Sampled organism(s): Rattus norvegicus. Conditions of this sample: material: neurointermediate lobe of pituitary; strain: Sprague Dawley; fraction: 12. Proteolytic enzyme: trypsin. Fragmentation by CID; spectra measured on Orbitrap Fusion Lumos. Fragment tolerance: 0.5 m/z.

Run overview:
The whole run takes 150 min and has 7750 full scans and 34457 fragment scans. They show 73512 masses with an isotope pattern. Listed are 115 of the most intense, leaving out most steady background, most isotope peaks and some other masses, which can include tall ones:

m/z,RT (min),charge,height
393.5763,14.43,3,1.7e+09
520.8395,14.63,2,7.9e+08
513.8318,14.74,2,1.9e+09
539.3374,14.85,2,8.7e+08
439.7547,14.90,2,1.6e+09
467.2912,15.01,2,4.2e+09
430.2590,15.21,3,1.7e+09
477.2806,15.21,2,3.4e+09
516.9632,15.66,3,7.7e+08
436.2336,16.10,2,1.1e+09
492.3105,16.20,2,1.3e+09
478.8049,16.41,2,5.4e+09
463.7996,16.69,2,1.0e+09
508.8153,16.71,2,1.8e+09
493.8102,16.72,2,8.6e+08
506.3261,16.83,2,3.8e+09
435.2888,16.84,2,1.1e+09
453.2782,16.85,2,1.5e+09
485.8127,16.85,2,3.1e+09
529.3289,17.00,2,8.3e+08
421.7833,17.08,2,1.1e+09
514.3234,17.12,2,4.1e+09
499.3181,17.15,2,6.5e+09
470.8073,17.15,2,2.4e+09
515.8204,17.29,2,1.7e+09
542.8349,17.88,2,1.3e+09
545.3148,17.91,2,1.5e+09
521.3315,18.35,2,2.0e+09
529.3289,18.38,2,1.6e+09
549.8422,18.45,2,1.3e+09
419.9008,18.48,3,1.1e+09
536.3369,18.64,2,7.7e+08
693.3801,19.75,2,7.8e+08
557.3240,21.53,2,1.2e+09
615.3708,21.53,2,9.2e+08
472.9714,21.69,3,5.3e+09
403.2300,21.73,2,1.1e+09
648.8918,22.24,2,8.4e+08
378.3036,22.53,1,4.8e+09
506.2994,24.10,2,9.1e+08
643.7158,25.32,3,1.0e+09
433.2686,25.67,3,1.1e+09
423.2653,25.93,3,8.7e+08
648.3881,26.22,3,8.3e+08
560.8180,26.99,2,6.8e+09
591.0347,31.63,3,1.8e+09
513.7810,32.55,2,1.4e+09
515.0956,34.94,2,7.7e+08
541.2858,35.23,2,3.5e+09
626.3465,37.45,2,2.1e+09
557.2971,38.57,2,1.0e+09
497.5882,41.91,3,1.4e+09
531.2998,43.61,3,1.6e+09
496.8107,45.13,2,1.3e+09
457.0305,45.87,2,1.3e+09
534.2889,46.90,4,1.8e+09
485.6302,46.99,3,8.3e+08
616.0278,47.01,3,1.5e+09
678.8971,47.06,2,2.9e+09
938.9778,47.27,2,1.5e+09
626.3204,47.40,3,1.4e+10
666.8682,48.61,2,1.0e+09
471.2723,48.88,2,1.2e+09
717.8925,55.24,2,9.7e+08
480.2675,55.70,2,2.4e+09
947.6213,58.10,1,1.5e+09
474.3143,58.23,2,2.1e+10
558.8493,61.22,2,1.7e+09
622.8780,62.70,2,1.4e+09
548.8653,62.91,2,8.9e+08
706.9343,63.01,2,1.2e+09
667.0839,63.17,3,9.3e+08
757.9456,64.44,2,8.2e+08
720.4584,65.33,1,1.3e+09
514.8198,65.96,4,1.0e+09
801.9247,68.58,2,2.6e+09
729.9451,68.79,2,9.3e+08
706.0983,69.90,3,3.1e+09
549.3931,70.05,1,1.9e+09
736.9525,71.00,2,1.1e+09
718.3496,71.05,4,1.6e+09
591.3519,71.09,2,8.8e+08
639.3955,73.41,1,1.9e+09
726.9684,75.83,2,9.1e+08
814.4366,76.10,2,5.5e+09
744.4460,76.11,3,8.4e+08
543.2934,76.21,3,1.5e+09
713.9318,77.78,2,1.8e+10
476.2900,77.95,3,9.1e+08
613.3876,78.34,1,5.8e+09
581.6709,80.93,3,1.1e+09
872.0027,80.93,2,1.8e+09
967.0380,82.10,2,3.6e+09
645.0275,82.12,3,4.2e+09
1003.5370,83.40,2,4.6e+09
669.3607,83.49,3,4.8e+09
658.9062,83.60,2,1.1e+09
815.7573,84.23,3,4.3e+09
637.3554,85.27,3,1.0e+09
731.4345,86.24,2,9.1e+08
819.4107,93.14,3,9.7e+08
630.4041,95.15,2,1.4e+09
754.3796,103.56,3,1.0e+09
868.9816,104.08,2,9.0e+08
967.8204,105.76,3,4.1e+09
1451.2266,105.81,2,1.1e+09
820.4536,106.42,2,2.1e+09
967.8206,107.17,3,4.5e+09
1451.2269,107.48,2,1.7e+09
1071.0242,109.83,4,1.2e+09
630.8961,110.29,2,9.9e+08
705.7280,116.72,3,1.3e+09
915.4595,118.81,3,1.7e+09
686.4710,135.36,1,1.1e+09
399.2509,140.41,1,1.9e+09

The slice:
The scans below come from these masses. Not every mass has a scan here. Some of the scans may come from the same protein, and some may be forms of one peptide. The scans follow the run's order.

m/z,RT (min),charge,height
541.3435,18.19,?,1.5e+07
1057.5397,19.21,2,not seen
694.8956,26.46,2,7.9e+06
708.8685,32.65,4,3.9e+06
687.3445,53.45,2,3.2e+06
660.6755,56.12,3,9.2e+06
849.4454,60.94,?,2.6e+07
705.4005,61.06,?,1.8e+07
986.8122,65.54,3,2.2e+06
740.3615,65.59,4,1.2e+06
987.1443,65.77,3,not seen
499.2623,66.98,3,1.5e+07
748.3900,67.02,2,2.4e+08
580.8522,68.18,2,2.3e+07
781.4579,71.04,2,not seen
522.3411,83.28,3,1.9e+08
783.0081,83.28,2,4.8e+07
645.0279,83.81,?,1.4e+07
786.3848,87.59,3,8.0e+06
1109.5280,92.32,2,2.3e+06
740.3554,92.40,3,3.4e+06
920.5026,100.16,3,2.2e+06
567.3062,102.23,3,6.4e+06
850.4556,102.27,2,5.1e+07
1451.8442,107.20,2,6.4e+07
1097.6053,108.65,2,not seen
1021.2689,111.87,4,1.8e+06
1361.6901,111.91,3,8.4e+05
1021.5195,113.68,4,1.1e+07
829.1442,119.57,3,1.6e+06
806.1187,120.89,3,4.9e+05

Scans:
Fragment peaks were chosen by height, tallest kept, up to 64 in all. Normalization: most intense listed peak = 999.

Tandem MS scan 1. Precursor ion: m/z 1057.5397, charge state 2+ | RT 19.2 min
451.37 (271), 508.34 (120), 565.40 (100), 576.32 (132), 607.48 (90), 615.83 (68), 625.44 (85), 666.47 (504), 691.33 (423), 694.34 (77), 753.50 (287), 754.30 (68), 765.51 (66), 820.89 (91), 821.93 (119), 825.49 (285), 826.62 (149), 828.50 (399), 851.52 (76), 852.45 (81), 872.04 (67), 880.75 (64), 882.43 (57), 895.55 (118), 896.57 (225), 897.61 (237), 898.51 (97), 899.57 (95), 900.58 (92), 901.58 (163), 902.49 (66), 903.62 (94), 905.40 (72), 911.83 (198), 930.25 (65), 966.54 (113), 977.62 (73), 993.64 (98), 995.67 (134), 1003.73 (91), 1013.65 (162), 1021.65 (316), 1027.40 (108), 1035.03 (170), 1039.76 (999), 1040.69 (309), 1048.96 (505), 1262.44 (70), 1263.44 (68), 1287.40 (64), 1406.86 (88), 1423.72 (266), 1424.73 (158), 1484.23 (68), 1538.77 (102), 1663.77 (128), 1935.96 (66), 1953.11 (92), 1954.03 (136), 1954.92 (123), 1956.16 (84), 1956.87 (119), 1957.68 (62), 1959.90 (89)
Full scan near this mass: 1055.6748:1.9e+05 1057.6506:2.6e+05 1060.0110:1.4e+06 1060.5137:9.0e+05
Peaks accounted for:
y1: 451.37
y3: 694.34
y4: 765.51
y5: 852.45
y6: 966.54
y11: 1423.72
y12: 1538.77
b2: 576.32
b3: 691.33
b13: 1663.77
b10-H2O^2+: 666.47
precursor-H2O^2+: 1048.96
y11 13C: 1424.73
Shortlist:
* [+304.2071]-RDDNSAANNSANEK[+304.2071] (almost certain)
From: Eukaryotic translation initiation factor 4 gamma 2 (Eif4g2, A0ABZ3NNC4)

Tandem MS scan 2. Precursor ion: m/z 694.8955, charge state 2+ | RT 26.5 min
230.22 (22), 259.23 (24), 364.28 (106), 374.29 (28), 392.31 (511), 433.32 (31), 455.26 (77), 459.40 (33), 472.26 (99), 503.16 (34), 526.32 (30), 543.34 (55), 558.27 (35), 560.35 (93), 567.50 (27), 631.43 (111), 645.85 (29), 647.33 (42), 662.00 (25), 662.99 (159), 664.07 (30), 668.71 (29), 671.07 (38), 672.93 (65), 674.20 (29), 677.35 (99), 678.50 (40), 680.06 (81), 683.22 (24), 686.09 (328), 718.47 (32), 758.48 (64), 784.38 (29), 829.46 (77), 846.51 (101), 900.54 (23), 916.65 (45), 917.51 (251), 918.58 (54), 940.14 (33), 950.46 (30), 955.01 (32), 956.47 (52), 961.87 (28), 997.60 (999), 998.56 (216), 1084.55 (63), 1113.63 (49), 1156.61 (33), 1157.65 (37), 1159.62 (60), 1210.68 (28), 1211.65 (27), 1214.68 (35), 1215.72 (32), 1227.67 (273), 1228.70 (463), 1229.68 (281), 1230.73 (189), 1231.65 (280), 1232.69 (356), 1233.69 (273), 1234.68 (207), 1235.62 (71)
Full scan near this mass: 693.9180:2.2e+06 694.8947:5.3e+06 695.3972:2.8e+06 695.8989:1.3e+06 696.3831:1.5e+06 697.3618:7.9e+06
Peaks accounted for:
y4: 472.26
y5: 543.34
y7: 758.48
y10: 997.60
b1: 392.31
b3: 560.35
b4: 631.43
b5: 718.47
b6: 846.51
b7: 917.51
b9: 1113.63
b10: 1214.68
y2-NH3: 259.23
y4-NH3: 455.26
y5-NH3: 526.32
a1: 364.28
precursor-H2O^2+: 686.09
b7 13C: 918.58
y10 13C: 998.56
b10 13C: 1215.72
Shortlist:
* [+304.2071]-SPAASQAPVTR (almost certain)
From: 3',5'-cyclic-AMP phosphodiesterase 4B (Pde4b, P14646)

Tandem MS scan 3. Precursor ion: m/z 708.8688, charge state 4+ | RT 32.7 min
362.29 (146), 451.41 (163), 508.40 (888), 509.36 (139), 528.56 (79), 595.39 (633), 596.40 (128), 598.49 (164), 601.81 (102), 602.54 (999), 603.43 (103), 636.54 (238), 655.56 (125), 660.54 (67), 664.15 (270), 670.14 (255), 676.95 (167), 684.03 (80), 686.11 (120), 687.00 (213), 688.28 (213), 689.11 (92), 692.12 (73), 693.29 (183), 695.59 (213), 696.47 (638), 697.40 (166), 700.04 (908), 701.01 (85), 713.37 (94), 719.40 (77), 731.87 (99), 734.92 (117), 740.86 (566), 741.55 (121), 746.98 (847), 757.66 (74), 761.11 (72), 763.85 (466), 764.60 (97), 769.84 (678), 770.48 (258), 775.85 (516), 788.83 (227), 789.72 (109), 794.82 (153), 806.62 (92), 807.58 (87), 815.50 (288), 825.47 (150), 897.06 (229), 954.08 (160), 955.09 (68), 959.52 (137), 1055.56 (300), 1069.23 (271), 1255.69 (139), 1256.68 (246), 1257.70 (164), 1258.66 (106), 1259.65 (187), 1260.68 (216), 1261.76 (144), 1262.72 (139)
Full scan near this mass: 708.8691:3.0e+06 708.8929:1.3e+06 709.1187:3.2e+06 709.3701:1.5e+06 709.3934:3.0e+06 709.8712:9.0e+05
Peaks accounted for:
y1: 451.41
y2: 508.40
y3: 595.39
y4: 696.47
y5: 825.47
y9: 1256.68
y12^2+: 815.50
y13^3+: 688.28
b5^2+: 602.54
b10^2+: 897.06
b11^2+: 954.08
b11^3+: 636.54
b13^2+: 1069.23
b13^3+: 713.37
b14^3+: 746.98
b15^3+: 775.85
y2 13C: 509.36
y3 13C: 596.40
y4 13C: 697.40
y9 13C: 1257.70
Shortlist:
* [+304.2071]-HEAEK[+304.2071]PEM[+15.9949]SENTETSGK[+304.2071] (almost certain)
From: LIM domain and actin-binding protein 1 (Lima1, F1LR10)

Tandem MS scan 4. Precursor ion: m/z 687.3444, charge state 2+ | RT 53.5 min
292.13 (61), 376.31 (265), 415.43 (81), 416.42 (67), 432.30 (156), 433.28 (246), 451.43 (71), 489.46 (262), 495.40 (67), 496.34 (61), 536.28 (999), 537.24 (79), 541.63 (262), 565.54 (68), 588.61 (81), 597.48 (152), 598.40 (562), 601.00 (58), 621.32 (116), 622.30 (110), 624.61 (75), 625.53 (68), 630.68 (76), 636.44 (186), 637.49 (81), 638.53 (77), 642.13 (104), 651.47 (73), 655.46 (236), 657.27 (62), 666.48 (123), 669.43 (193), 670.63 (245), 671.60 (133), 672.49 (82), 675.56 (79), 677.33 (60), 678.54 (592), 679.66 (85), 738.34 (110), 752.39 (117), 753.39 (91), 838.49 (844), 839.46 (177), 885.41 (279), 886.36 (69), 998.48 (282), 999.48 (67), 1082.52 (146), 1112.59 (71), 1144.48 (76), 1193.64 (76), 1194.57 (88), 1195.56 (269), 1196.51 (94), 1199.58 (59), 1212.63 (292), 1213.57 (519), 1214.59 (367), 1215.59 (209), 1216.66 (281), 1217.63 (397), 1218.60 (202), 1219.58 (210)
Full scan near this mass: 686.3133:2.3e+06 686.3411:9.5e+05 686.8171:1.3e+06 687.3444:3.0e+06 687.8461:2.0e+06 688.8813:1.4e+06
Peaks accounted for:
y4: 536.28
y6: 738.34
y7: 885.41
y8: 998.48
b2: 489.46
b3: 636.44
b5: 838.49
b7: 1112.59
b8: 1199.58
b1 or y3: 376.31
precursor-H2O^2+: 678.54
y4 13C: 537.24
b3 13C: 637.49
b5 13C: 839.46
y7 13C: 886.36
y8 13C: 999.48
Shortlist:
* [+304.2071]-ALFSDC[+57.0215]NSR (almost certain)
From: Solute carrier organic anion transporter family member 1C1 (Slco1c1, Q9EPZ7)

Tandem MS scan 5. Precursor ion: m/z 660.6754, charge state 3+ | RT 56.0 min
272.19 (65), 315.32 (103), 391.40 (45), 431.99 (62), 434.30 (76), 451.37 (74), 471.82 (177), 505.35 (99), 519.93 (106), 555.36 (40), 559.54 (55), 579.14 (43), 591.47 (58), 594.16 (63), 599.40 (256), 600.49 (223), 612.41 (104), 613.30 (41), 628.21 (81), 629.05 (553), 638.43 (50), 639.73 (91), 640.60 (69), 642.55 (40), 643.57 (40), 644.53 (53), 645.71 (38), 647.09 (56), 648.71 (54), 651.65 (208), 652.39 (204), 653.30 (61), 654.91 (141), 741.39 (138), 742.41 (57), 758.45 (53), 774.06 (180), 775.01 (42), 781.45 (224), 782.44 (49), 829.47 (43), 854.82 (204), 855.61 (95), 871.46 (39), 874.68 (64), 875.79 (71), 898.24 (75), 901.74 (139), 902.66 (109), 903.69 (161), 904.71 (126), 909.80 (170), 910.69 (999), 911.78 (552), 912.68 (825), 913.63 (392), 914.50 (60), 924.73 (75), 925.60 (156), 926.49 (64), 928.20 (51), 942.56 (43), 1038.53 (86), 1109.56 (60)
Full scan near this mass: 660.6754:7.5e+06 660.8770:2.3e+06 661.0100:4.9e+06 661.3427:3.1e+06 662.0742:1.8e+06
Peaks accounted for:
y2: 272.19
y6: 758.45
y7: 871.46
y8: 942.56
y8^2+: 471.82
y13^2+: 774.06
b1: 434.30
b2: 505.35
b3: 652.39
b4: 781.45
b6: 1038.53
b6^2+: 519.93
b7: 1109.56
b7^2+: 555.36
b12^2+: 854.82
b13^2+: 903.69
y6-NH3: 741.39
y5^2+ or y8^3+: 315.32
precursor-H2O^3+: 654.91
b3 13C: 653.30
y6-NH3 13C: 742.41
b4 13C: 782.44
Shortlist:
* [+304.2071]-EAFEQEAIESNRPR (almost certain)
From: Acidic mammalian chitinase (Chia, Q6RY07)

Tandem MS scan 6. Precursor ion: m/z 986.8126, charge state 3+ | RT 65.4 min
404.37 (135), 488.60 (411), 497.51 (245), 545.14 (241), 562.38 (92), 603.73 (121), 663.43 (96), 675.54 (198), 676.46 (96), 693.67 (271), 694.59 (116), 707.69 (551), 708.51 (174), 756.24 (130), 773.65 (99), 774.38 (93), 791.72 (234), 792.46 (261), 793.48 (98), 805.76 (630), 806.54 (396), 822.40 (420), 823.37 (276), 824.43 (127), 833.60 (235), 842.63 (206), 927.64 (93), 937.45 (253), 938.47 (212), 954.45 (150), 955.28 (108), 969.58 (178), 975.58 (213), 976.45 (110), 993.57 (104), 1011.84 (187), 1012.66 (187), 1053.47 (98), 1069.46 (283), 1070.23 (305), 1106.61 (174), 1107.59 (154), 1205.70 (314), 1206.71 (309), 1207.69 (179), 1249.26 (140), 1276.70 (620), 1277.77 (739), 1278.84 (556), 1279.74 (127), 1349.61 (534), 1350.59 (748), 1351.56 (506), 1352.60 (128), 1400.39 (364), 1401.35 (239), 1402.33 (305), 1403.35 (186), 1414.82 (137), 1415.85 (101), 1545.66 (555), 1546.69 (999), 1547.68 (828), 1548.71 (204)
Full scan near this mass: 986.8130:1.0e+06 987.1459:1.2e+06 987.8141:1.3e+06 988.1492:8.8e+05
Peaks accounted for:
y7: 822.40
y8: 937.45
y12: 1349.61
y12^2+: 675.54
y14: 1545.66
y14^2+: 773.65
b1: 404.37
b3: 562.38
b4: 663.43
b5: 792.46
b7: 993.57
b8: 1106.61
b9: 1205.70
b10: 1276.70
b11^2+: 707.69
b12^2+: 756.24
b13^2+: 805.76
b16^2+: 954.45
b17^2+: 1011.84
b18^2+: 1069.46
b5-H2O: 774.38
b5 13C: 793.48
y7 13C: 823.37
b8 13C: 1107.59
Shortlist:
* [+304.2071]-VSATENSLVAHPVPAEDDTC[+57.0215]NSQGR (almost certain)
From: LIM domain and actin-binding protein 1 (Lima1, F1LR10)

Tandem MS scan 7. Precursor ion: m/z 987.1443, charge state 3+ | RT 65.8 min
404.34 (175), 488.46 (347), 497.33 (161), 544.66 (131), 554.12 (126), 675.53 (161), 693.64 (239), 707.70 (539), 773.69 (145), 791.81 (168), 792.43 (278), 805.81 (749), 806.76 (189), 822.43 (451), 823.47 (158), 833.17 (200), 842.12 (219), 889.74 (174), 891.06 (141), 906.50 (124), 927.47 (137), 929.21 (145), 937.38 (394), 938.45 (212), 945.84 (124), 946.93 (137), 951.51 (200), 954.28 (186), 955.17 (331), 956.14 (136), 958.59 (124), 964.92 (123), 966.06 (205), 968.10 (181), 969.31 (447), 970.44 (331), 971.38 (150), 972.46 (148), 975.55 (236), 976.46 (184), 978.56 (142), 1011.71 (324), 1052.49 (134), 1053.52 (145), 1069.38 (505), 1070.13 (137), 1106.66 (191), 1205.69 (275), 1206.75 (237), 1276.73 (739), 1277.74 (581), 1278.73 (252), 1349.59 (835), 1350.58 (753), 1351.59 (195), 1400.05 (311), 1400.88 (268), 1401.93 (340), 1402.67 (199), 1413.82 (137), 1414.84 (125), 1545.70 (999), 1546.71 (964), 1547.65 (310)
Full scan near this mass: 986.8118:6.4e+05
Peaks accounted for:
y7: 822.43
y8: 937.38
y9: 1052.49
y12: 1349.59
y12^2+: 675.53
y14: 1545.70
y14^2+: 773.69
y15^2+: 842.12
b1: 404.34
b5: 792.43
b6: 906.50
b8: 1106.66
b9: 1205.69
b10: 1276.73
b11: 1413.82
b11^2+: 707.70
b13^2+: 805.81
b15^2+: 889.74
b16^2+: 954.28
b17^2+: 1011.71
b18^2+: 1069.38
b7-H2O: 975.55
y7 13C: 823.47
y8 13C: 938.45
b7-H2O 13C: 976.46
b9 13C: 1206.75
b10 13C: 1277.74
y12 13C: 1350.58
b11 13C: 1414.84
y14 13C: 1546.71
Shortlist:
* [+304.2071]-VSATENSLVAHPVPAEDDTC[+57.0215]NSQGR picked at isotope +1 (more likely than not)
* [+304.2071]-VSATENSLVAHPVPAEDDTC[+57.0215]N[+0.9840]SQGR (less likely)
From: LIM domain and actin-binding protein 1 (Lima1, F1LR10), if the peptide is right

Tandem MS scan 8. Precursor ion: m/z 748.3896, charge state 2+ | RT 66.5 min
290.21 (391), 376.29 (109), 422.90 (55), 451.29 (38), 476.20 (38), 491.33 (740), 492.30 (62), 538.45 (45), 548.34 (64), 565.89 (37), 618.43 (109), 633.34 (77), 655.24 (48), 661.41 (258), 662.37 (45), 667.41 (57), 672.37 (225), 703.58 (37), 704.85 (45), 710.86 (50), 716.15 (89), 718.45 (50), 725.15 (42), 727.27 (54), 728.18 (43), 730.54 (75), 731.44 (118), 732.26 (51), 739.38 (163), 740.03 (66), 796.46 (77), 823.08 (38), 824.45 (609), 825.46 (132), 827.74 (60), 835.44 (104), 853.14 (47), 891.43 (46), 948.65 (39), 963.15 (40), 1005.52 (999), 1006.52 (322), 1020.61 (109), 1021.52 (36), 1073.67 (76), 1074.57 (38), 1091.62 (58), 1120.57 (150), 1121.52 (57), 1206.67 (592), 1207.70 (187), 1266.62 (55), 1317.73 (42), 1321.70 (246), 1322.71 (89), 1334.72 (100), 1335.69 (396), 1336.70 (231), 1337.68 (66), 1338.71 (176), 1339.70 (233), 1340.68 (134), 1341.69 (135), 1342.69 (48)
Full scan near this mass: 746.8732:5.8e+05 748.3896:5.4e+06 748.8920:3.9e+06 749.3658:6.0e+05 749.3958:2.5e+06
Peaks accounted for:
y2: 290.21
y4: 476.20
y6: 672.37
y7: 835.44
y8: 948.65
y9: 1005.52
y10: 1120.57
b1: 376.29
b2: 491.33
b3: 548.34
b4: 661.41
b5: 824.45
b7: 1020.61
b8: 1091.62
b9: 1206.67
b10: 1321.70
y6-NH3: 655.24
b8-H2O: 1073.67
a4: 633.34
a5: 796.46
precursor-H2O^2+: 739.38
b2 13C: 492.30
b4 13C: 662.37
b5 13C: 825.46
y9 13C: 1006.52
b7 13C: 1021.52
b8-H2O 13C: 1074.57
y10 13C: 1121.52
b9 13C: 1207.70
b10 13C: 1322.71
Shortlist:
* [+304.2071]-ADGLYPVADDR (almost certain)
From: Acidic mammalian chitinase (Chia, Q6RY07)

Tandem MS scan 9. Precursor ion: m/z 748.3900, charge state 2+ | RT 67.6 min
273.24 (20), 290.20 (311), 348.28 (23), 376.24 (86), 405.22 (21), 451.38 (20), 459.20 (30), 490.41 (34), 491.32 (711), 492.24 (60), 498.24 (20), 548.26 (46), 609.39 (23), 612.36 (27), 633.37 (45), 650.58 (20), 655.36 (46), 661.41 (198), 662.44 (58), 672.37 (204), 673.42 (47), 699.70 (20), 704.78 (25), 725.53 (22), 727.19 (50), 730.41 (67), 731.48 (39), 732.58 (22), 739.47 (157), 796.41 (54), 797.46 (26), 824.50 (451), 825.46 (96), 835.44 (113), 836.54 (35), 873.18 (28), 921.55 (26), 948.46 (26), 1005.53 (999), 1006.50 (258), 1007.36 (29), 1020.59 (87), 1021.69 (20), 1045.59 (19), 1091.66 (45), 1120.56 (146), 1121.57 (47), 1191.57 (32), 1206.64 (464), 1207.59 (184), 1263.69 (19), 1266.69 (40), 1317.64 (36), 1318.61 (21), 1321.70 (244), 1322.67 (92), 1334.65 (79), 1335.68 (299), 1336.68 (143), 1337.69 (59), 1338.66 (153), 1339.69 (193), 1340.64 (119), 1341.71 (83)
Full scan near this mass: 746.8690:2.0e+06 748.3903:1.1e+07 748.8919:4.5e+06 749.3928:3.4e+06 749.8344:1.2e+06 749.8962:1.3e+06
Same precursor as scan 8. Recurring here: scan 8's b9, b10, y2, y6, y7, y8, y9 and y10.
Peaks accounted for:
y2: 290.20
y3: 405.22
y6: 672.37
y7: 835.44
y8: 948.46
y9: 1005.53
y10: 1120.56
b1: 376.24
b2: 491.32
b3: 548.26
b4: 661.41
b5: 824.50
b6: 921.55
b7: 1020.59
b8: 1091.66
b9: 1206.64
b10: 1321.70
y2-NH3: 273.24
y4-NH3: 459.20
y6-NH3: 655.36
a1: 348.28
a4: 633.37
precursor-H2O^2+: 739.47
b2 13C: 492.24
b4 13C: 662.44
y6 13C: 673.42
b5 13C: 825.46
y7 13C: 836.54
y9 13C: 1006.50
b7 13C: 1021.69
y10 13C: 1121.57
b9 13C: 1207.59
b10 13C: 1322.67
Shortlist:
* [+304.2071]-ADGLYPVADDR (almost certain)
From: Acidic mammalian chitinase (Chia, Q6RY07)

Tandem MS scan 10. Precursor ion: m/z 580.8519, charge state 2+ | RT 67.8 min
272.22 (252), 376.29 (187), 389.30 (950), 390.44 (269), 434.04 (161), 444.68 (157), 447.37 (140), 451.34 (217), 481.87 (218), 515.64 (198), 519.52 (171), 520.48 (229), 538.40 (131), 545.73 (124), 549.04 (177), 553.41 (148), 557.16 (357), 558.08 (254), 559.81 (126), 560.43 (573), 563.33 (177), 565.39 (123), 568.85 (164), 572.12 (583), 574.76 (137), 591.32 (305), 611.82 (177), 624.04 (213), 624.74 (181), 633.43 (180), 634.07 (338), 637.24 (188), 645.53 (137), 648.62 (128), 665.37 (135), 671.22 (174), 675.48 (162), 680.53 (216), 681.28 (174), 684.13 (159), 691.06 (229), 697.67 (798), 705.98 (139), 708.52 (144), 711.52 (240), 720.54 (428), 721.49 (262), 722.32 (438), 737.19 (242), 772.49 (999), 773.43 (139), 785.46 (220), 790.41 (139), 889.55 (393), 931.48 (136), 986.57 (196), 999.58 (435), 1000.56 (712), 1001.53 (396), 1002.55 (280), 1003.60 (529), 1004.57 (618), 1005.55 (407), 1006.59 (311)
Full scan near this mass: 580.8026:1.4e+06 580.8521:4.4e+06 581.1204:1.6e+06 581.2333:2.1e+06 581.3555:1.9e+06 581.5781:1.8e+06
Peaks accounted for:
y3: 389.30
y7: 785.46
b1: 376.29
b2: 447.37
b3: 560.43
b5: 772.49
b7: 986.57
precursor-H2O^2+: 572.12
y3 13C: 390.44
b5 13C: 773.43
Shortlist:
* [+304.2071]-AALPDLTR (highly likely)
From: DnaJ homolog subfamily C member 3 (Dnajc3, Q9R0T3)

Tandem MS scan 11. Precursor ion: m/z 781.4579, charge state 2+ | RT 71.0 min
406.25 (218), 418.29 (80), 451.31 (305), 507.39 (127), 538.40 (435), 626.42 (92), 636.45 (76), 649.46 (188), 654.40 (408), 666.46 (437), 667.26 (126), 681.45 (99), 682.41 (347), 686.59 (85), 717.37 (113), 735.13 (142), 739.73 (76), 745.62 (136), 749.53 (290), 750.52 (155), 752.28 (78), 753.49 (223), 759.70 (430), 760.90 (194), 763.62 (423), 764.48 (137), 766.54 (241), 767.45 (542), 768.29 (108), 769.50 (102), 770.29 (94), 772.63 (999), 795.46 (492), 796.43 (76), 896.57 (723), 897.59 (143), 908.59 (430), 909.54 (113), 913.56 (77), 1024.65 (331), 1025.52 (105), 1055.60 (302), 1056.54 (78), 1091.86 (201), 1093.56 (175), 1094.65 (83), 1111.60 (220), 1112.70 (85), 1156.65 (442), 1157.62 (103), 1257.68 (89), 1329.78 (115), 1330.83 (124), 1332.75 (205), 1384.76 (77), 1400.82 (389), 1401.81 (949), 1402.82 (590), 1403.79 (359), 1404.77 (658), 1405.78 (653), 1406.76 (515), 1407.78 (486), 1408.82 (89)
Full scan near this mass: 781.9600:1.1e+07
Peaks accounted for:
y1: 451.31
y2: 538.40
y3: 666.46
y4: 795.46
y5: 908.59
y6: 1055.60
y7: 1156.65
b1: 406.25
b2: 507.39
b3: 654.40
b4: 767.45
b5: 896.57
b6: 1024.65
b7: 1111.60
y3-NH3: 649.46
b3-H2O: 636.45
b4-H2O: 749.53
b7-H2O: 1093.56
a3: 626.42
precursor-H2O^2+: 772.63
y3 13C: 667.26
b4-H2O 13C: 750.52
b4 13C: 768.29
y4 13C: 796.43
b5 13C: 897.59
y5 13C: 909.54
b6 13C: 1025.52
y6 13C: 1056.54
b7-H2O 13C: 1094.65
b7 13C: 1112.70
y7 13C: 1157.62
Shortlist:
* [+304.2071]-TTFLEQSK[+304.2071] (almost certain)
From: ADP-ribosylation factor-related protein 1 (Arfrp1, Q63055)

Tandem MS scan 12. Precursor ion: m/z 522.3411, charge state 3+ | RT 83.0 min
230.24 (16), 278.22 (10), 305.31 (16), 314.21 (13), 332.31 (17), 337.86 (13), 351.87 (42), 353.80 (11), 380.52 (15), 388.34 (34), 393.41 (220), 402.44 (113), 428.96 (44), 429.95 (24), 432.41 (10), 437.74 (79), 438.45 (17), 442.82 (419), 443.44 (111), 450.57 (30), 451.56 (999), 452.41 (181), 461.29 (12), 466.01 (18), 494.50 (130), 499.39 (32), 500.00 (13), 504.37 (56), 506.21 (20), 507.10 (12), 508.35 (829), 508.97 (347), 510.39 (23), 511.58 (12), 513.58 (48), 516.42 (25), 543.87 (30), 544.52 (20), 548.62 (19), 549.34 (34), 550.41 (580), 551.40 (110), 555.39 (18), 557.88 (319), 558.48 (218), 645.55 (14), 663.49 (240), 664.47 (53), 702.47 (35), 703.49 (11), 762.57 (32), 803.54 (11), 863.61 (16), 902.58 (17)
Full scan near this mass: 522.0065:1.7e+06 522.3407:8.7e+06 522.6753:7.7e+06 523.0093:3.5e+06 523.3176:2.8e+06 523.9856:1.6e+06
Peaks accounted for:
y2: 550.41
y3: 663.49
y4: 762.57
y5: 863.61
b3: 702.47
b3^2+: 351.87
b4: 803.54
b4^2+: 402.44
b5: 902.58
b6^2+: 508.35
b7^2+: 557.88
b4-H2O^2+: 393.41
b5-H2O^2+: 442.82
b6-H2O^2+: 499.39
b5^2+ or y1: 451.56
precursor-H2O^3+: 516.42
y2 13C: 551.40
y3 13C: 664.47
b3 13C: 703.49
Shortlist:
* [+304.2071]-HLFTVLVK[+304.2071] (almost certain)
From: Acidic mammalian chitinase (Chia, Q6RY07)

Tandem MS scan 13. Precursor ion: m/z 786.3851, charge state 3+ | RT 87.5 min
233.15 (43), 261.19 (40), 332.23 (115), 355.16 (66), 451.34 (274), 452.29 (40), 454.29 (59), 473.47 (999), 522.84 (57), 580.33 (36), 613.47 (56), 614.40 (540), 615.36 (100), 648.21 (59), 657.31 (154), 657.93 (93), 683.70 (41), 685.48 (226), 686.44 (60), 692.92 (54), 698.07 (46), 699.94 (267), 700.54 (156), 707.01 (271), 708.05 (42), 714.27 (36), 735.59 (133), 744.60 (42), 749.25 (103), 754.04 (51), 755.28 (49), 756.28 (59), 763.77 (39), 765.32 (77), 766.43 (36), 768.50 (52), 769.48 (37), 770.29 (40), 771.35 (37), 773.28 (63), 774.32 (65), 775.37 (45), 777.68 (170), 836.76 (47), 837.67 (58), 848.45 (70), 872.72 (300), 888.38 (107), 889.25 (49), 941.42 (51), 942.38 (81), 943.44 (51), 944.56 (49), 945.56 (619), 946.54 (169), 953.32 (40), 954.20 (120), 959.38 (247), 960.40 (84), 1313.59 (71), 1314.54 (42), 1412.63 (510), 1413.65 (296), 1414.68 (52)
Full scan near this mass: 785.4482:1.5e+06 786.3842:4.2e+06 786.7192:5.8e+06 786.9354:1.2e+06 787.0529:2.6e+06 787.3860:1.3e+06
Peaks accounted for:
y1: 451.34
y2: 614.40
y3: 685.48
y4: 848.45
y5: 945.56
y5^2+: 473.47
y6^2+: 522.84
y9^2+: 699.94
y10^2+: 735.59
b7: 773.28
b8: 888.38
b9: 959.38
b12: 1313.59
b12^2+: 657.31
b13: 1412.63
b13^2+: 707.01
b16^2+: 872.72
b17^2+: 954.20
b5-H2O: 454.29
b7-NH3: 756.28
b9-H2O: 941.42
b9-NH3: 942.38
y1 13C: 452.29
y2 13C: 615.36
y3 13C: 686.44
b8 13C: 889.25
y5 13C: 946.54
b9 13C: 960.40
b12 13C: 1314.54
b13 13C: 1413.65
Shortlist:
* NGATQDWDAPQEVPYAYK[+304.2071] (almost certain)
From: Acidic mammalian chitinase (Chia, Q6RY07)

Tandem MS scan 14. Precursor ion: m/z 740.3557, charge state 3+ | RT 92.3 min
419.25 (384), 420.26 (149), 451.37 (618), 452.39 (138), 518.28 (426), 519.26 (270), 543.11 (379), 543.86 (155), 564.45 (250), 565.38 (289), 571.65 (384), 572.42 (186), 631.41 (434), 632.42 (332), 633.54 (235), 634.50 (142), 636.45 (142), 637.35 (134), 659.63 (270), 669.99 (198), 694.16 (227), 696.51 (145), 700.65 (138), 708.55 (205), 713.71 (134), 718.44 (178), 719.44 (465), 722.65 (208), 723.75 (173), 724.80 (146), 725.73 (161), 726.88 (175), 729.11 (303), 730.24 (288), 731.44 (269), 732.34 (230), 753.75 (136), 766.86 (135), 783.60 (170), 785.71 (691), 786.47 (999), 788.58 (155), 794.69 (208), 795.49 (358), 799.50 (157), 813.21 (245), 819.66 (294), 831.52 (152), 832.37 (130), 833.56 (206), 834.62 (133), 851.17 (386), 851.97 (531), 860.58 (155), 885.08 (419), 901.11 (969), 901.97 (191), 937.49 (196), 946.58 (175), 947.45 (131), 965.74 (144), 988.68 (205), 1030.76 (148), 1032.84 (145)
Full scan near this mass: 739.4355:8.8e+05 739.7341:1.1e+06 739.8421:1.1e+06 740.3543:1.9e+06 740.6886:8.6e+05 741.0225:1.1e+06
Peaks accounted for:
y3: 419.25
y4: 518.28
y5: 631.41
y7: 831.52
y8: 946.58
b5: 937.49
b11^2+: 794.69
b12^2+: 851.17
a2: 565.38
y3 13C: 420.26
y8 13C: 947.45
Shortlist:
* [+304.2071]-QC[+57.0215]TDQFGMDTVLVEDR picked at isotope +1 (almost certain)
From: FAM20 C-terminal domain-containing protein (Fam20b, A6ID16)

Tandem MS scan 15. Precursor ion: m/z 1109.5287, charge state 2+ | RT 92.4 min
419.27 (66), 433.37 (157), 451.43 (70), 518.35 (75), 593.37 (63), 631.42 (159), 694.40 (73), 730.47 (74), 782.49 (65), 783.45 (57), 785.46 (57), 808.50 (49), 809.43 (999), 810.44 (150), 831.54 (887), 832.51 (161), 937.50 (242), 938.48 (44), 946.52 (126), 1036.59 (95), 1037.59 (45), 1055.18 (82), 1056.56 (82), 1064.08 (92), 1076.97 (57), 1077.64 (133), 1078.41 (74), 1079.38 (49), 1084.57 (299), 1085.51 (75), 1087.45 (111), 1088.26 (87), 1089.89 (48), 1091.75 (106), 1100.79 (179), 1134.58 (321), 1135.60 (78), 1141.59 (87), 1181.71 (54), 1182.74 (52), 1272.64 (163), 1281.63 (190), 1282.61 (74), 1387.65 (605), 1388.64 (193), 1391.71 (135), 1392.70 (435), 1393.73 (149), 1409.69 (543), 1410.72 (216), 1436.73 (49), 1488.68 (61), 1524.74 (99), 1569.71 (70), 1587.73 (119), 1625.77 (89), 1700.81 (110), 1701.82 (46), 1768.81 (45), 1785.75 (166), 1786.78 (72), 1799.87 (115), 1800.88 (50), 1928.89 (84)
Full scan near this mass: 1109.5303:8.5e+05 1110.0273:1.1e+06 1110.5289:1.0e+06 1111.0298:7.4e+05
Peaks accounted for:
y3: 419.27
y4: 518.35
y5: 631.42
y6: 730.47
y7: 831.54
y8: 946.52
y9: 1077.64
y10: 1134.58
y11: 1281.63
y12: 1409.69
y13: 1524.74
y14: 1625.77
y15: 1785.75
b1: 433.37
b2: 593.37
b3: 694.40
b4: 809.43
b5: 937.50
b6: 1084.57
b7: 1141.59
b8: 1272.64
b9: 1387.65
b10: 1488.68
b11: 1587.73
b12: 1700.81
b13: 1799.87
b14: 1928.89
y12-H2O: 1391.71
y12-NH3: 1392.70
y15-NH3: 1768.81
b11-H2O: 1569.71
a6: 1056.56
precursor-H2O^2+: 1100.79
b4 13C: 810.44
y7 13C: 832.51
b5 13C: 938.48
b6 13C: 1085.51
y10 13C: 1135.60
y11 13C: 1282.61
b9 13C: 1388.64
y12-NH3 13C: 1393.73
y12 13C: 1410.72
b12 13C: 1701.82
y15 13C: 1786.78
b13 13C: 1800.88
Shortlist:
* [+304.2071]-QC[+57.0215]TDQFGMDTVLVEDR (almost certain)
From: FAM20 C-terminal domain-containing protein (Fam20b, A6ID16)

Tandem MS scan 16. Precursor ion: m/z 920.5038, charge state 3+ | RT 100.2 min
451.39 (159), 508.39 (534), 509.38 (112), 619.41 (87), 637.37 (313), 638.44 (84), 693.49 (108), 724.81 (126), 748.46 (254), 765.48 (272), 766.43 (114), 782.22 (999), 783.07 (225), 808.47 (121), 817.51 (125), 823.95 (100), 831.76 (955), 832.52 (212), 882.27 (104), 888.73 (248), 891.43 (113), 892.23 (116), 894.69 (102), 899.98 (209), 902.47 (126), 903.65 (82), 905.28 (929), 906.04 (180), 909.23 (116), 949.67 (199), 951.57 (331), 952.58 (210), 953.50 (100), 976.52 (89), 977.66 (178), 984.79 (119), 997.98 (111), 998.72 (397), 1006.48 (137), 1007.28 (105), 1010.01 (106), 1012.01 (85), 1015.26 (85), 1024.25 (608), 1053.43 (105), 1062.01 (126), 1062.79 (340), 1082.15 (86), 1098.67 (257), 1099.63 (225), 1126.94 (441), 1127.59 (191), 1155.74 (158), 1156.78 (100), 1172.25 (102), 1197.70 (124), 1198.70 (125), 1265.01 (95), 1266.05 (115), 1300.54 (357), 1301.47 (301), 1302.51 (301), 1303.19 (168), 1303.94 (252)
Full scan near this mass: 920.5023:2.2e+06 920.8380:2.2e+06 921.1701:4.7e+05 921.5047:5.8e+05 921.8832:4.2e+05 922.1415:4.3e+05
Peaks accounted for:
y1: 451.39
y2: 508.39
y3: 637.37
y4: 765.48
y5: 951.57
y6: 1098.67
y7: 1197.70
b8^2+: 782.22
b9^2+: 831.76
b10^2+: 905.28
b11^2+: 997.98
b12^2+: 1062.01
b13^2+: 1126.94
y3-H2O: 619.41
y4-NH3: 748.46
y2 13C: 509.38
y3 13C: 638.44
y4 13C: 766.43
y5 13C: 952.58
y6 13C: 1099.63
Shortlist:
* [+304.2071]-LK[+304.2071]EYSSMDVFWQEGK[+304.2071] (almost certain)
From: Sphingosine-1-phosphate lyase 1 (Sgpl1, Q8CHN6)

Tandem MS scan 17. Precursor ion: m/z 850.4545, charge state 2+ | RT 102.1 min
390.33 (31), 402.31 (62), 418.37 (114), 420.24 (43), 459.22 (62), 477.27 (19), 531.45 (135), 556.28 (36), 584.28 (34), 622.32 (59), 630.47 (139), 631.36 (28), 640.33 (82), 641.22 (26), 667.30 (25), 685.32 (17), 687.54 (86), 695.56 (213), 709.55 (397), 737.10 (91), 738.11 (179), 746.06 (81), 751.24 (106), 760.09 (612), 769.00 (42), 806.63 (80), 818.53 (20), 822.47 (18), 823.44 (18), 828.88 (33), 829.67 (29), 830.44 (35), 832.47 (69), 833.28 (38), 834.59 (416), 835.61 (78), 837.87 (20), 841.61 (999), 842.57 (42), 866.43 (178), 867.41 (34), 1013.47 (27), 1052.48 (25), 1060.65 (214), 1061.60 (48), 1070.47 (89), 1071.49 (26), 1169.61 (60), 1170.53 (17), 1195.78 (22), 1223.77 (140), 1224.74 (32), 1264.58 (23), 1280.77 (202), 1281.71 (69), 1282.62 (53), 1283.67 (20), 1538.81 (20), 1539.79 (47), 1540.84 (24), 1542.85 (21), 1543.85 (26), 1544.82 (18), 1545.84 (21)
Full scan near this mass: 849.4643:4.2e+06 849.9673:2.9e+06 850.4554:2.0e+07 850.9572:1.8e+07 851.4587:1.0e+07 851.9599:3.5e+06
Peaks accounted for:
y3: 420.24
y4: 477.27
y5: 640.33
y7: 866.43
y8: 1013.47
y9: 1070.47
y10: 1169.61
b1: 418.37
b2: 531.45
b3: 630.47
b4: 687.54
b5: 834.59
b7: 1060.65
b8: 1223.77
b9: 1280.77
b10^2+: 709.55
b11^2+: 760.09
y3-H2O: 402.31
y4-H2O: 459.22
y5-H2O: 622.32
y9-H2O: 1052.48
y11-H2O: 1264.58
a1: 390.33
a5: 806.63
a8: 1195.78
precursor-H2O^2+: 841.61
b3 13C: 631.36
y5 13C: 641.22
b5 13C: 835.61
y7 13C: 867.41
b7 13C: 1061.60
y9 13C: 1071.49
y10 13C: 1170.53
b8 13C: 1224.74
b9 13C: 1281.71
Shortlist:
* [+304.2071]-LIVGFPEYGHTY (almost certain)
From: Acidic mammalian chitinase (Chia, Q6RY07)

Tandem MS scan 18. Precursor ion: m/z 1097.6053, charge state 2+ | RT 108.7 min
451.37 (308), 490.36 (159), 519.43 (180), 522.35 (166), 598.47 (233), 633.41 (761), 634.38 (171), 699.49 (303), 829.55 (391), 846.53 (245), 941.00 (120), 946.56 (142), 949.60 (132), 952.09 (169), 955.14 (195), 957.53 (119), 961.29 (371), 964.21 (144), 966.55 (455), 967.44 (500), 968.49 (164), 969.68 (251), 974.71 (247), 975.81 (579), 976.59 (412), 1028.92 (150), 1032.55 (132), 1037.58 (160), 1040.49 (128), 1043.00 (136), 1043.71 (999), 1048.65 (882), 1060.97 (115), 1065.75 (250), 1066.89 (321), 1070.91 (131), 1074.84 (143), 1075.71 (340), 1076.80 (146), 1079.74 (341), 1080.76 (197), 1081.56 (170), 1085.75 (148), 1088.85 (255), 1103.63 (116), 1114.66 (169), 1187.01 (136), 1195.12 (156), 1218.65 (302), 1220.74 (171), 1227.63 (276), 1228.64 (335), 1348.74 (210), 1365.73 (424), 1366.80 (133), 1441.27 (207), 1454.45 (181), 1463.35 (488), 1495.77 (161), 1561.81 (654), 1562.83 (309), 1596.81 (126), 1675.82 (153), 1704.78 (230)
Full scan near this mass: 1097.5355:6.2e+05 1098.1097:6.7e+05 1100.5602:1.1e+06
Peaks accounted for:
y1: 451.37
y2: 598.47
y3: 699.49
y4: 846.53
y5: 974.71
y6: 1103.63
y7: 1218.65
y8: 1365.73
y10: 1561.81
y11: 1675.82
b2: 519.43
b3: 633.41
b5: 829.55
b8: 1220.74
b9: 1348.74
b10: 1495.77
b11: 1596.81
y5-NH3: 957.53
precursor-H2O^2+: 1088.85
b3 13C: 634.38
y8 13C: 1366.80
y10 13C: 1562.83
Shortlist:
* [+304.2071]-TLNPVFN[+0.9840]EQFTFK[+304.2071] (almost certain)
From: Synaptotagmin-1 (Syt1, P21707)

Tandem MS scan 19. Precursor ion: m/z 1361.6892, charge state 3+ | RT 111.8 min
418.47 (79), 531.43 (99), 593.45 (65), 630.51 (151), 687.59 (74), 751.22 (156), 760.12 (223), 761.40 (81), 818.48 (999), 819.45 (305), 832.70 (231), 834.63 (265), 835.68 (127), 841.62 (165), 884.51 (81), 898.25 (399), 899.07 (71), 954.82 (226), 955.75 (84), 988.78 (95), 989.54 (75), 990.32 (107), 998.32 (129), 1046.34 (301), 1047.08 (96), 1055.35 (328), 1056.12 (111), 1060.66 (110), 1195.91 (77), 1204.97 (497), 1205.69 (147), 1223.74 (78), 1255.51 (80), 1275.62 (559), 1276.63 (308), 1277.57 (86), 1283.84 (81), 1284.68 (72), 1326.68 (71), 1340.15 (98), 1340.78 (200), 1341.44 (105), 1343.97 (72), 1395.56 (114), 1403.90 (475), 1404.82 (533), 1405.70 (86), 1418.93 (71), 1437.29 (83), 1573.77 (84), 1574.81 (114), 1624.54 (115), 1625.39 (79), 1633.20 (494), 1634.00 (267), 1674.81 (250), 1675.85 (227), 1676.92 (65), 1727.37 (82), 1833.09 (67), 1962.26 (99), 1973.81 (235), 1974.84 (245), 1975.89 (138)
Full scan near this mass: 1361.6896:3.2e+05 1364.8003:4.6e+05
Peaks accounted for:
y5: 593.45
y7: 761.40
y8: 818.48
y13: 1275.62
y15: 1403.90
y17: 1573.77
y18: 1674.81
y36^2+: 1833.09
b1: 418.47
b2: 531.43
b3: 630.51
b4: 687.59
b5: 834.63
b7: 1060.66
b8: 1223.74
b11^2+: 760.12
b12^2+: 841.62
b13^2+: 898.25
b14^2+: 954.82
b15^2+: 998.32
b16^2+: 1055.35
b19^2+: 1204.97
b20^2+: 1255.51
b21^2+: 1283.84
b22^2+: 1340.15
b29^2+: 1633.20
b8-H2O: 1205.69
b24-H2O^2+: 1395.56
y8 13C: 819.45
b5 13C: 835.68
y13 13C: 1276.63
y18 13C: 1675.85
Shortlist:
* [+304.2071]-LIVGFPEYGHTYILSNPSDTGIGAPTSGN[+0.9840]GPAGPYTR picked at isotope +1 (highly likely)
From: Acidic mammalian chitinase (Chia, Q6RY07)

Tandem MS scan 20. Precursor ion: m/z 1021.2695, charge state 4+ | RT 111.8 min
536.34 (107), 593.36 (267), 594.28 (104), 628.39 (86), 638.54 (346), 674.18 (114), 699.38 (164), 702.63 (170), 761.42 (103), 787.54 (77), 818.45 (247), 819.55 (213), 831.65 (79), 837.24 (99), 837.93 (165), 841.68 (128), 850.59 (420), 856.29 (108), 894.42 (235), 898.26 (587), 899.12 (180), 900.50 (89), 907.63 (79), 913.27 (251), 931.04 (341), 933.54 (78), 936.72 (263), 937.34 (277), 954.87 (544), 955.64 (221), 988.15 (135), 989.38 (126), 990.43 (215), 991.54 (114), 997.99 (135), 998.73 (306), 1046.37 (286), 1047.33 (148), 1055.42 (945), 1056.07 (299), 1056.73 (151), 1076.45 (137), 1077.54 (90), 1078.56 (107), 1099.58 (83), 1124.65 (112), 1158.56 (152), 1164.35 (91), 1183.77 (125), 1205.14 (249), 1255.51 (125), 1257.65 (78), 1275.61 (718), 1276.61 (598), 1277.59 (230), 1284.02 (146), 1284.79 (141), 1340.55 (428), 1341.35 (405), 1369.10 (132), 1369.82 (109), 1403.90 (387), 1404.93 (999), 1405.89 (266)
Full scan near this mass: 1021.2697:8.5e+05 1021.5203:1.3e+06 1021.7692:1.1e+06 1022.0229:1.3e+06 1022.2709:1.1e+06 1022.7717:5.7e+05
Peaks accounted for:
y4: 536.34
y5: 593.36
y7: 761.42
y8: 818.45
y9: 933.54
y10: 990.43
y13: 1275.61
y13^2+: 638.54
y15: 1403.90
y15^2+: 702.63
y17^2+: 787.54
y18^2+: 837.93
b12^2+: 841.68
b13^2+: 898.26
b14^2+: 954.87
b15^2+: 997.99
b16^2+: 1055.42
b20^2+: 1255.51
b21^2+: 1284.02
b22^2+: 1340.55
b23^2+: 1369.10
y13-H2O: 1257.65
y5 13C: 594.28
y10 13C: 991.54
y13 13C: 1276.61
Shortlist:
* [+304.2071]-LIVGFPEYGHTYILSNPSDTGIGAPTSGN[+0.9840]GPAGPYTR (highly likely)
From: Acidic mammalian chitinase (Chia, Q6RY07)

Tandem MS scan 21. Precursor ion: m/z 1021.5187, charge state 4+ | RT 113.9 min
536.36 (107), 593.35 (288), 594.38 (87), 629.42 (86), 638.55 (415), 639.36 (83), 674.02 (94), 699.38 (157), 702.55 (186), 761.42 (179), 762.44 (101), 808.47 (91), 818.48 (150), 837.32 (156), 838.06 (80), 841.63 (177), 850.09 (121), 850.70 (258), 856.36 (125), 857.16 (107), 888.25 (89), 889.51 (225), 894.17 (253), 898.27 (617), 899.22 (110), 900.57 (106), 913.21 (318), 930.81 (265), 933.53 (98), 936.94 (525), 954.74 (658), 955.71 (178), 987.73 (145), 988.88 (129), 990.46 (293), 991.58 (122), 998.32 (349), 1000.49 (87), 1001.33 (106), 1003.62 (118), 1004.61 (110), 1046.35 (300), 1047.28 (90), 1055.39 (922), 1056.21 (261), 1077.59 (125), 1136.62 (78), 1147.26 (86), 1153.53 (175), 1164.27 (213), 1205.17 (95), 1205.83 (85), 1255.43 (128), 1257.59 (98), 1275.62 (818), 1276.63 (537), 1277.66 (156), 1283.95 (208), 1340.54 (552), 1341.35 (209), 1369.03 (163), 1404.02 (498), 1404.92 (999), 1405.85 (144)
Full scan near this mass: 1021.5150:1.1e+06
Peaks accounted for:
y4: 536.36
y5: 593.35
y7: 761.42
y8: 818.48
y9: 933.53
y10: 990.46
y11: 1077.59
y13: 1275.62
y13^2+: 638.55
y14^2+: 674.02
y15^2+: 702.55
y18^2+: 838.06
y21^2+: 987.73
b12^2+: 841.63
b13^2+: 898.27
b14^2+: 954.74
b15^2+: 998.32
b16^2+: 1055.39
b18^2+: 1147.26
b20^2+: 1255.43
b21^2+: 1283.95
b22^2+: 1340.54
b23^2+: 1369.03
b24^2+: 1404.02
y13-H2O: 1257.59
y5 13C: 594.38
y7 13C: 762.44
y10 13C: 991.58
y13 13C: 1276.63
Shortlist:
* [+304.2071]-LIVGFPEYGHTYILSNPSDTGIGAPTSGN[+0.9840]GPAGPYTR picked at isotope +1 (highly likely)
From: Acidic mammalian chitinase (Chia, Q6RY07)

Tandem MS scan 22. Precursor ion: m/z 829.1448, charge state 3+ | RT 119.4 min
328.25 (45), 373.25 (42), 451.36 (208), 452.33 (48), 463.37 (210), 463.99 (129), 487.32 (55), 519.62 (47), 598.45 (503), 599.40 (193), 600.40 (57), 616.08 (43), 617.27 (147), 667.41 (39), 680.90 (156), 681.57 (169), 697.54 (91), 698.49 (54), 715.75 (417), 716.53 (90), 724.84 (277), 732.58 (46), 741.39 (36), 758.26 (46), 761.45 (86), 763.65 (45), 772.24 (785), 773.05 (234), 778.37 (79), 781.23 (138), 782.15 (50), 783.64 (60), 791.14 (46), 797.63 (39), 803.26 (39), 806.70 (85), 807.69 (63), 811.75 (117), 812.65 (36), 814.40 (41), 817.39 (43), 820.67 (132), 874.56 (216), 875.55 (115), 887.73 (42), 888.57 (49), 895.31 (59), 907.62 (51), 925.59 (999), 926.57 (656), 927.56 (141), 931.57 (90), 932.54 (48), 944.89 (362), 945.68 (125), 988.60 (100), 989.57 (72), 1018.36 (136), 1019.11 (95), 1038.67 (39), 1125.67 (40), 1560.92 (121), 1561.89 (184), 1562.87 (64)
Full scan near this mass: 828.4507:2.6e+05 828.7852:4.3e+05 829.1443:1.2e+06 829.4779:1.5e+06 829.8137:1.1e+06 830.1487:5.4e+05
Peaks accounted for:
y1: 451.36
y2: 598.45
y3: 697.54
y5: 925.59
y5^2+: 463.37
y6: 1038.67
y7: 1125.67
y12^2+: 806.70
b4: 761.45
b5: 874.56
b6: 931.57
b7: 988.60
b9^2+: 617.27
b10^2+: 680.90
b11^2+: 724.84
b12: 1560.92
b12^2+: 781.23
b15^2+: 944.89
b16^2+: 1018.36
y5-H2O: 907.62
y12-H2O^2+: 797.63
b11-H2O^2+: 715.75
b12-H2O^2+: 772.24
b13-H2O^2+: 820.67
y1 13C: 452.33
y2 13C: 599.40
y3 13C: 698.49
b5 13C: 875.55
y5 13C: 926.57
b6 13C: 932.54
b7 13C: 989.57
Shortlist:
* [+304.2071]-IQSQIGGPFQSLPMVFK[+304.2071] (almost certain)
From: Mitochondrial nicotinamide adenine dinucleotide transporter SLC25A51 (Slc25a51, Q52KK3)

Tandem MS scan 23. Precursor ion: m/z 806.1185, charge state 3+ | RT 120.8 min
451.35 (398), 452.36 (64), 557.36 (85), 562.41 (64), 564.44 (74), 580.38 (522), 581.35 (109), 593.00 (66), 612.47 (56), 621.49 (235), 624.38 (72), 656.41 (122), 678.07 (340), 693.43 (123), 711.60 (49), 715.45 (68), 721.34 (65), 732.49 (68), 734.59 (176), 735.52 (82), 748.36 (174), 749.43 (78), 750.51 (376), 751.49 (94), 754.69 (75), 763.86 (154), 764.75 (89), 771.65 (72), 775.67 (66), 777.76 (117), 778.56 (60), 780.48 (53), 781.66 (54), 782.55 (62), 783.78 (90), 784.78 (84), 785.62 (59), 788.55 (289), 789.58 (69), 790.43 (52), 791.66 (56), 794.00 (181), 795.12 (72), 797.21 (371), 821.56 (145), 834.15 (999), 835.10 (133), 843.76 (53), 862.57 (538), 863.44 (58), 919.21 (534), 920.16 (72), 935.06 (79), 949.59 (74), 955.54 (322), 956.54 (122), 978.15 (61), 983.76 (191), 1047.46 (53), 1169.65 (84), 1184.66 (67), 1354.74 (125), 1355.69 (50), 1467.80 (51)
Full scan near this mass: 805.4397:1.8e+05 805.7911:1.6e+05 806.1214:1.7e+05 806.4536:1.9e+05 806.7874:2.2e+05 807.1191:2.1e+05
Peaks accounted for:
y1: 451.35
y2: 580.38
y3: 693.43
y4: 750.51
y5: 821.56
y6: 949.59
b6^2+: 557.36
b7: 1184.66
b8^2+: 621.49
b9: 1354.74
b9^2+: 678.07
b10: 1467.80
b10^2+: 734.59
b12^2+: 834.15
b13^2+: 862.57
b14^2+: 919.21
y2-H2O: 562.41
y4-H2O: 732.49
b8-H2O^2+: 612.47
b15^2+ or y15-NH3^2+: 983.76
y1 13C: 452.36
y2 13C: 581.35
y4 13C: 751.49
b9 13C: 1355.69
Shortlist:
* [+304.2071]-EEFQQFAGILQAGIEK[+304.2071] (almost certain)
From: Quinone oxidoreductase (Cryz, Q6AYT0)

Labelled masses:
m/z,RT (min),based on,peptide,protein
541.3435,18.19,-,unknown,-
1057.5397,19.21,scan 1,[+304.2071]-RDDNSAANNSANEK[+304.2071],Eif4g2
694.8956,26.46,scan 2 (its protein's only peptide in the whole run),[+304.2071]-SPAASQAPVTR,Pde4b (rests on one peptide)
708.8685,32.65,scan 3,[+304.2071]-HEAEK[+304.2071]PEM[+15.9949]SENTETSGK[+304.2071],Lima1
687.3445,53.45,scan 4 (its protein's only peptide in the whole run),[+304.2071]-ALFSDC[+57.0215]NSR,Slco1c1 (rests on one peptide)
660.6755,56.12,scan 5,[+304.2071]-EAFEQEAIESNRPR,Chia
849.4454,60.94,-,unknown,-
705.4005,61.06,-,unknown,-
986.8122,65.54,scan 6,[+304.2071]-VSATENSLVAHPVPAEDDTC[+57.0215]NSQGR,Lima1
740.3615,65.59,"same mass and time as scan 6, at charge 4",[+304.2071]-VSATENSLVAHPVPAEDDTC[+57.0215]NSQGR,Lima1
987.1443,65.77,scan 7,[+304.2071]-VSATENSLVAHPVPAEDDTC[+57.0215]NSQGR picked at isotope +1 (uncertain),"Lima1, if the peptide is right"
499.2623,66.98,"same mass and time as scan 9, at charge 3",[+304.2071]-ADGLYPVADDR,Chia
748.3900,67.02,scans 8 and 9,[+304.2071]-ADGLYPVADDR,Chia
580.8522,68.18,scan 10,[+304.2071]-AALPDLTR,Dnajc3
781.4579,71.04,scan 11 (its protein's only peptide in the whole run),[+304.2071]-TTFLEQSK[+304.2071],Arfrp1 (rests on one peptide)
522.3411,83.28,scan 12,[+304.2071]-HLFTVLVK[+304.2071],Chia
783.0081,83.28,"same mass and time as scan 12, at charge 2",[+304.2071]-HLFTVLVK[+304.2071],Chia
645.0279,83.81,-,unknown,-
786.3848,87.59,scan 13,NGATQDWDAPQEVPYAYK[+304.2071],Chia
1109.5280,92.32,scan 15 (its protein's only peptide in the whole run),[+304.2071]-QC[+57.0215]TDQFGMDTVLVEDR,Fam20b (rests on one peptide)
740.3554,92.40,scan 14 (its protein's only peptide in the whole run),[+304.2071]-QC[+57.0215]TDQFGMDTVLVEDR picked at isotope +1,Fam20b (rests on one peptide)
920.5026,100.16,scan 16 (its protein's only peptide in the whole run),[+304.2071]-LK[+304.2071]EYSSMDVFWQEGK[+304.2071],Sgpl1 (rests on one peptide)
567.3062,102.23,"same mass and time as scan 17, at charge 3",[+304.2071]-LIVGFPEYGHTY,Chia
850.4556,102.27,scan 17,[+304.2071]-LIVGFPEYGHTY,Chia
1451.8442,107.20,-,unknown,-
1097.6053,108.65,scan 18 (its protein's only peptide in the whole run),[+304.2071]-TLNPVFN[+0.9840]EQFTFK[+304.2071],Syt1 (rests on one peptide)
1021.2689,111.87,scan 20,[+304.2071]-LIVGFPEYGHTYILSNPSDTGIGAPTSGN[+0.9840]GPAGPYTR,Chia
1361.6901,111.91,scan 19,[+304.2071]-LIVGFPEYGHTYILSNPSDTGIGAPTSGN[+0.9840]GPAGPYTR picked at isotope +1,Chia
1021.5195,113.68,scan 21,[+304.2071]-LIVGFPEYGHTYILSNPSDTGIGAPTSGN[+0.9840]GPAGPYTR picked at isotope +1,Chia
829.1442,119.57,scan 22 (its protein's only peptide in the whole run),[+304.2071]-IQSQIGGPFQSLPMVFK[+304.2071],Slc25a51 (rests on one peptide)
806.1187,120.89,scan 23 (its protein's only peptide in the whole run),[+304.2071]-EEFQQFAGILQAGIEK[+304.2071],Cryz (rests on one peptide)

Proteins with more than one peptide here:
- Scans 3 and 6: 2 peptides of LIM domain and actin-binding protein 1 (Lima1, F1LR10). These scans cover residues 170-186 and 323-347 of its 755 residues. Scan 7 may belong here too.
- Scans 5, 8, 9, 12, 13, 17, 19, 20 and 21: 6 peptides of Acidic mammalian chitinase (Chia, Q6RY07). These scans cover residues 153-160, 164-177, 260-296, 312-329 and 431-441 of its 473 residues.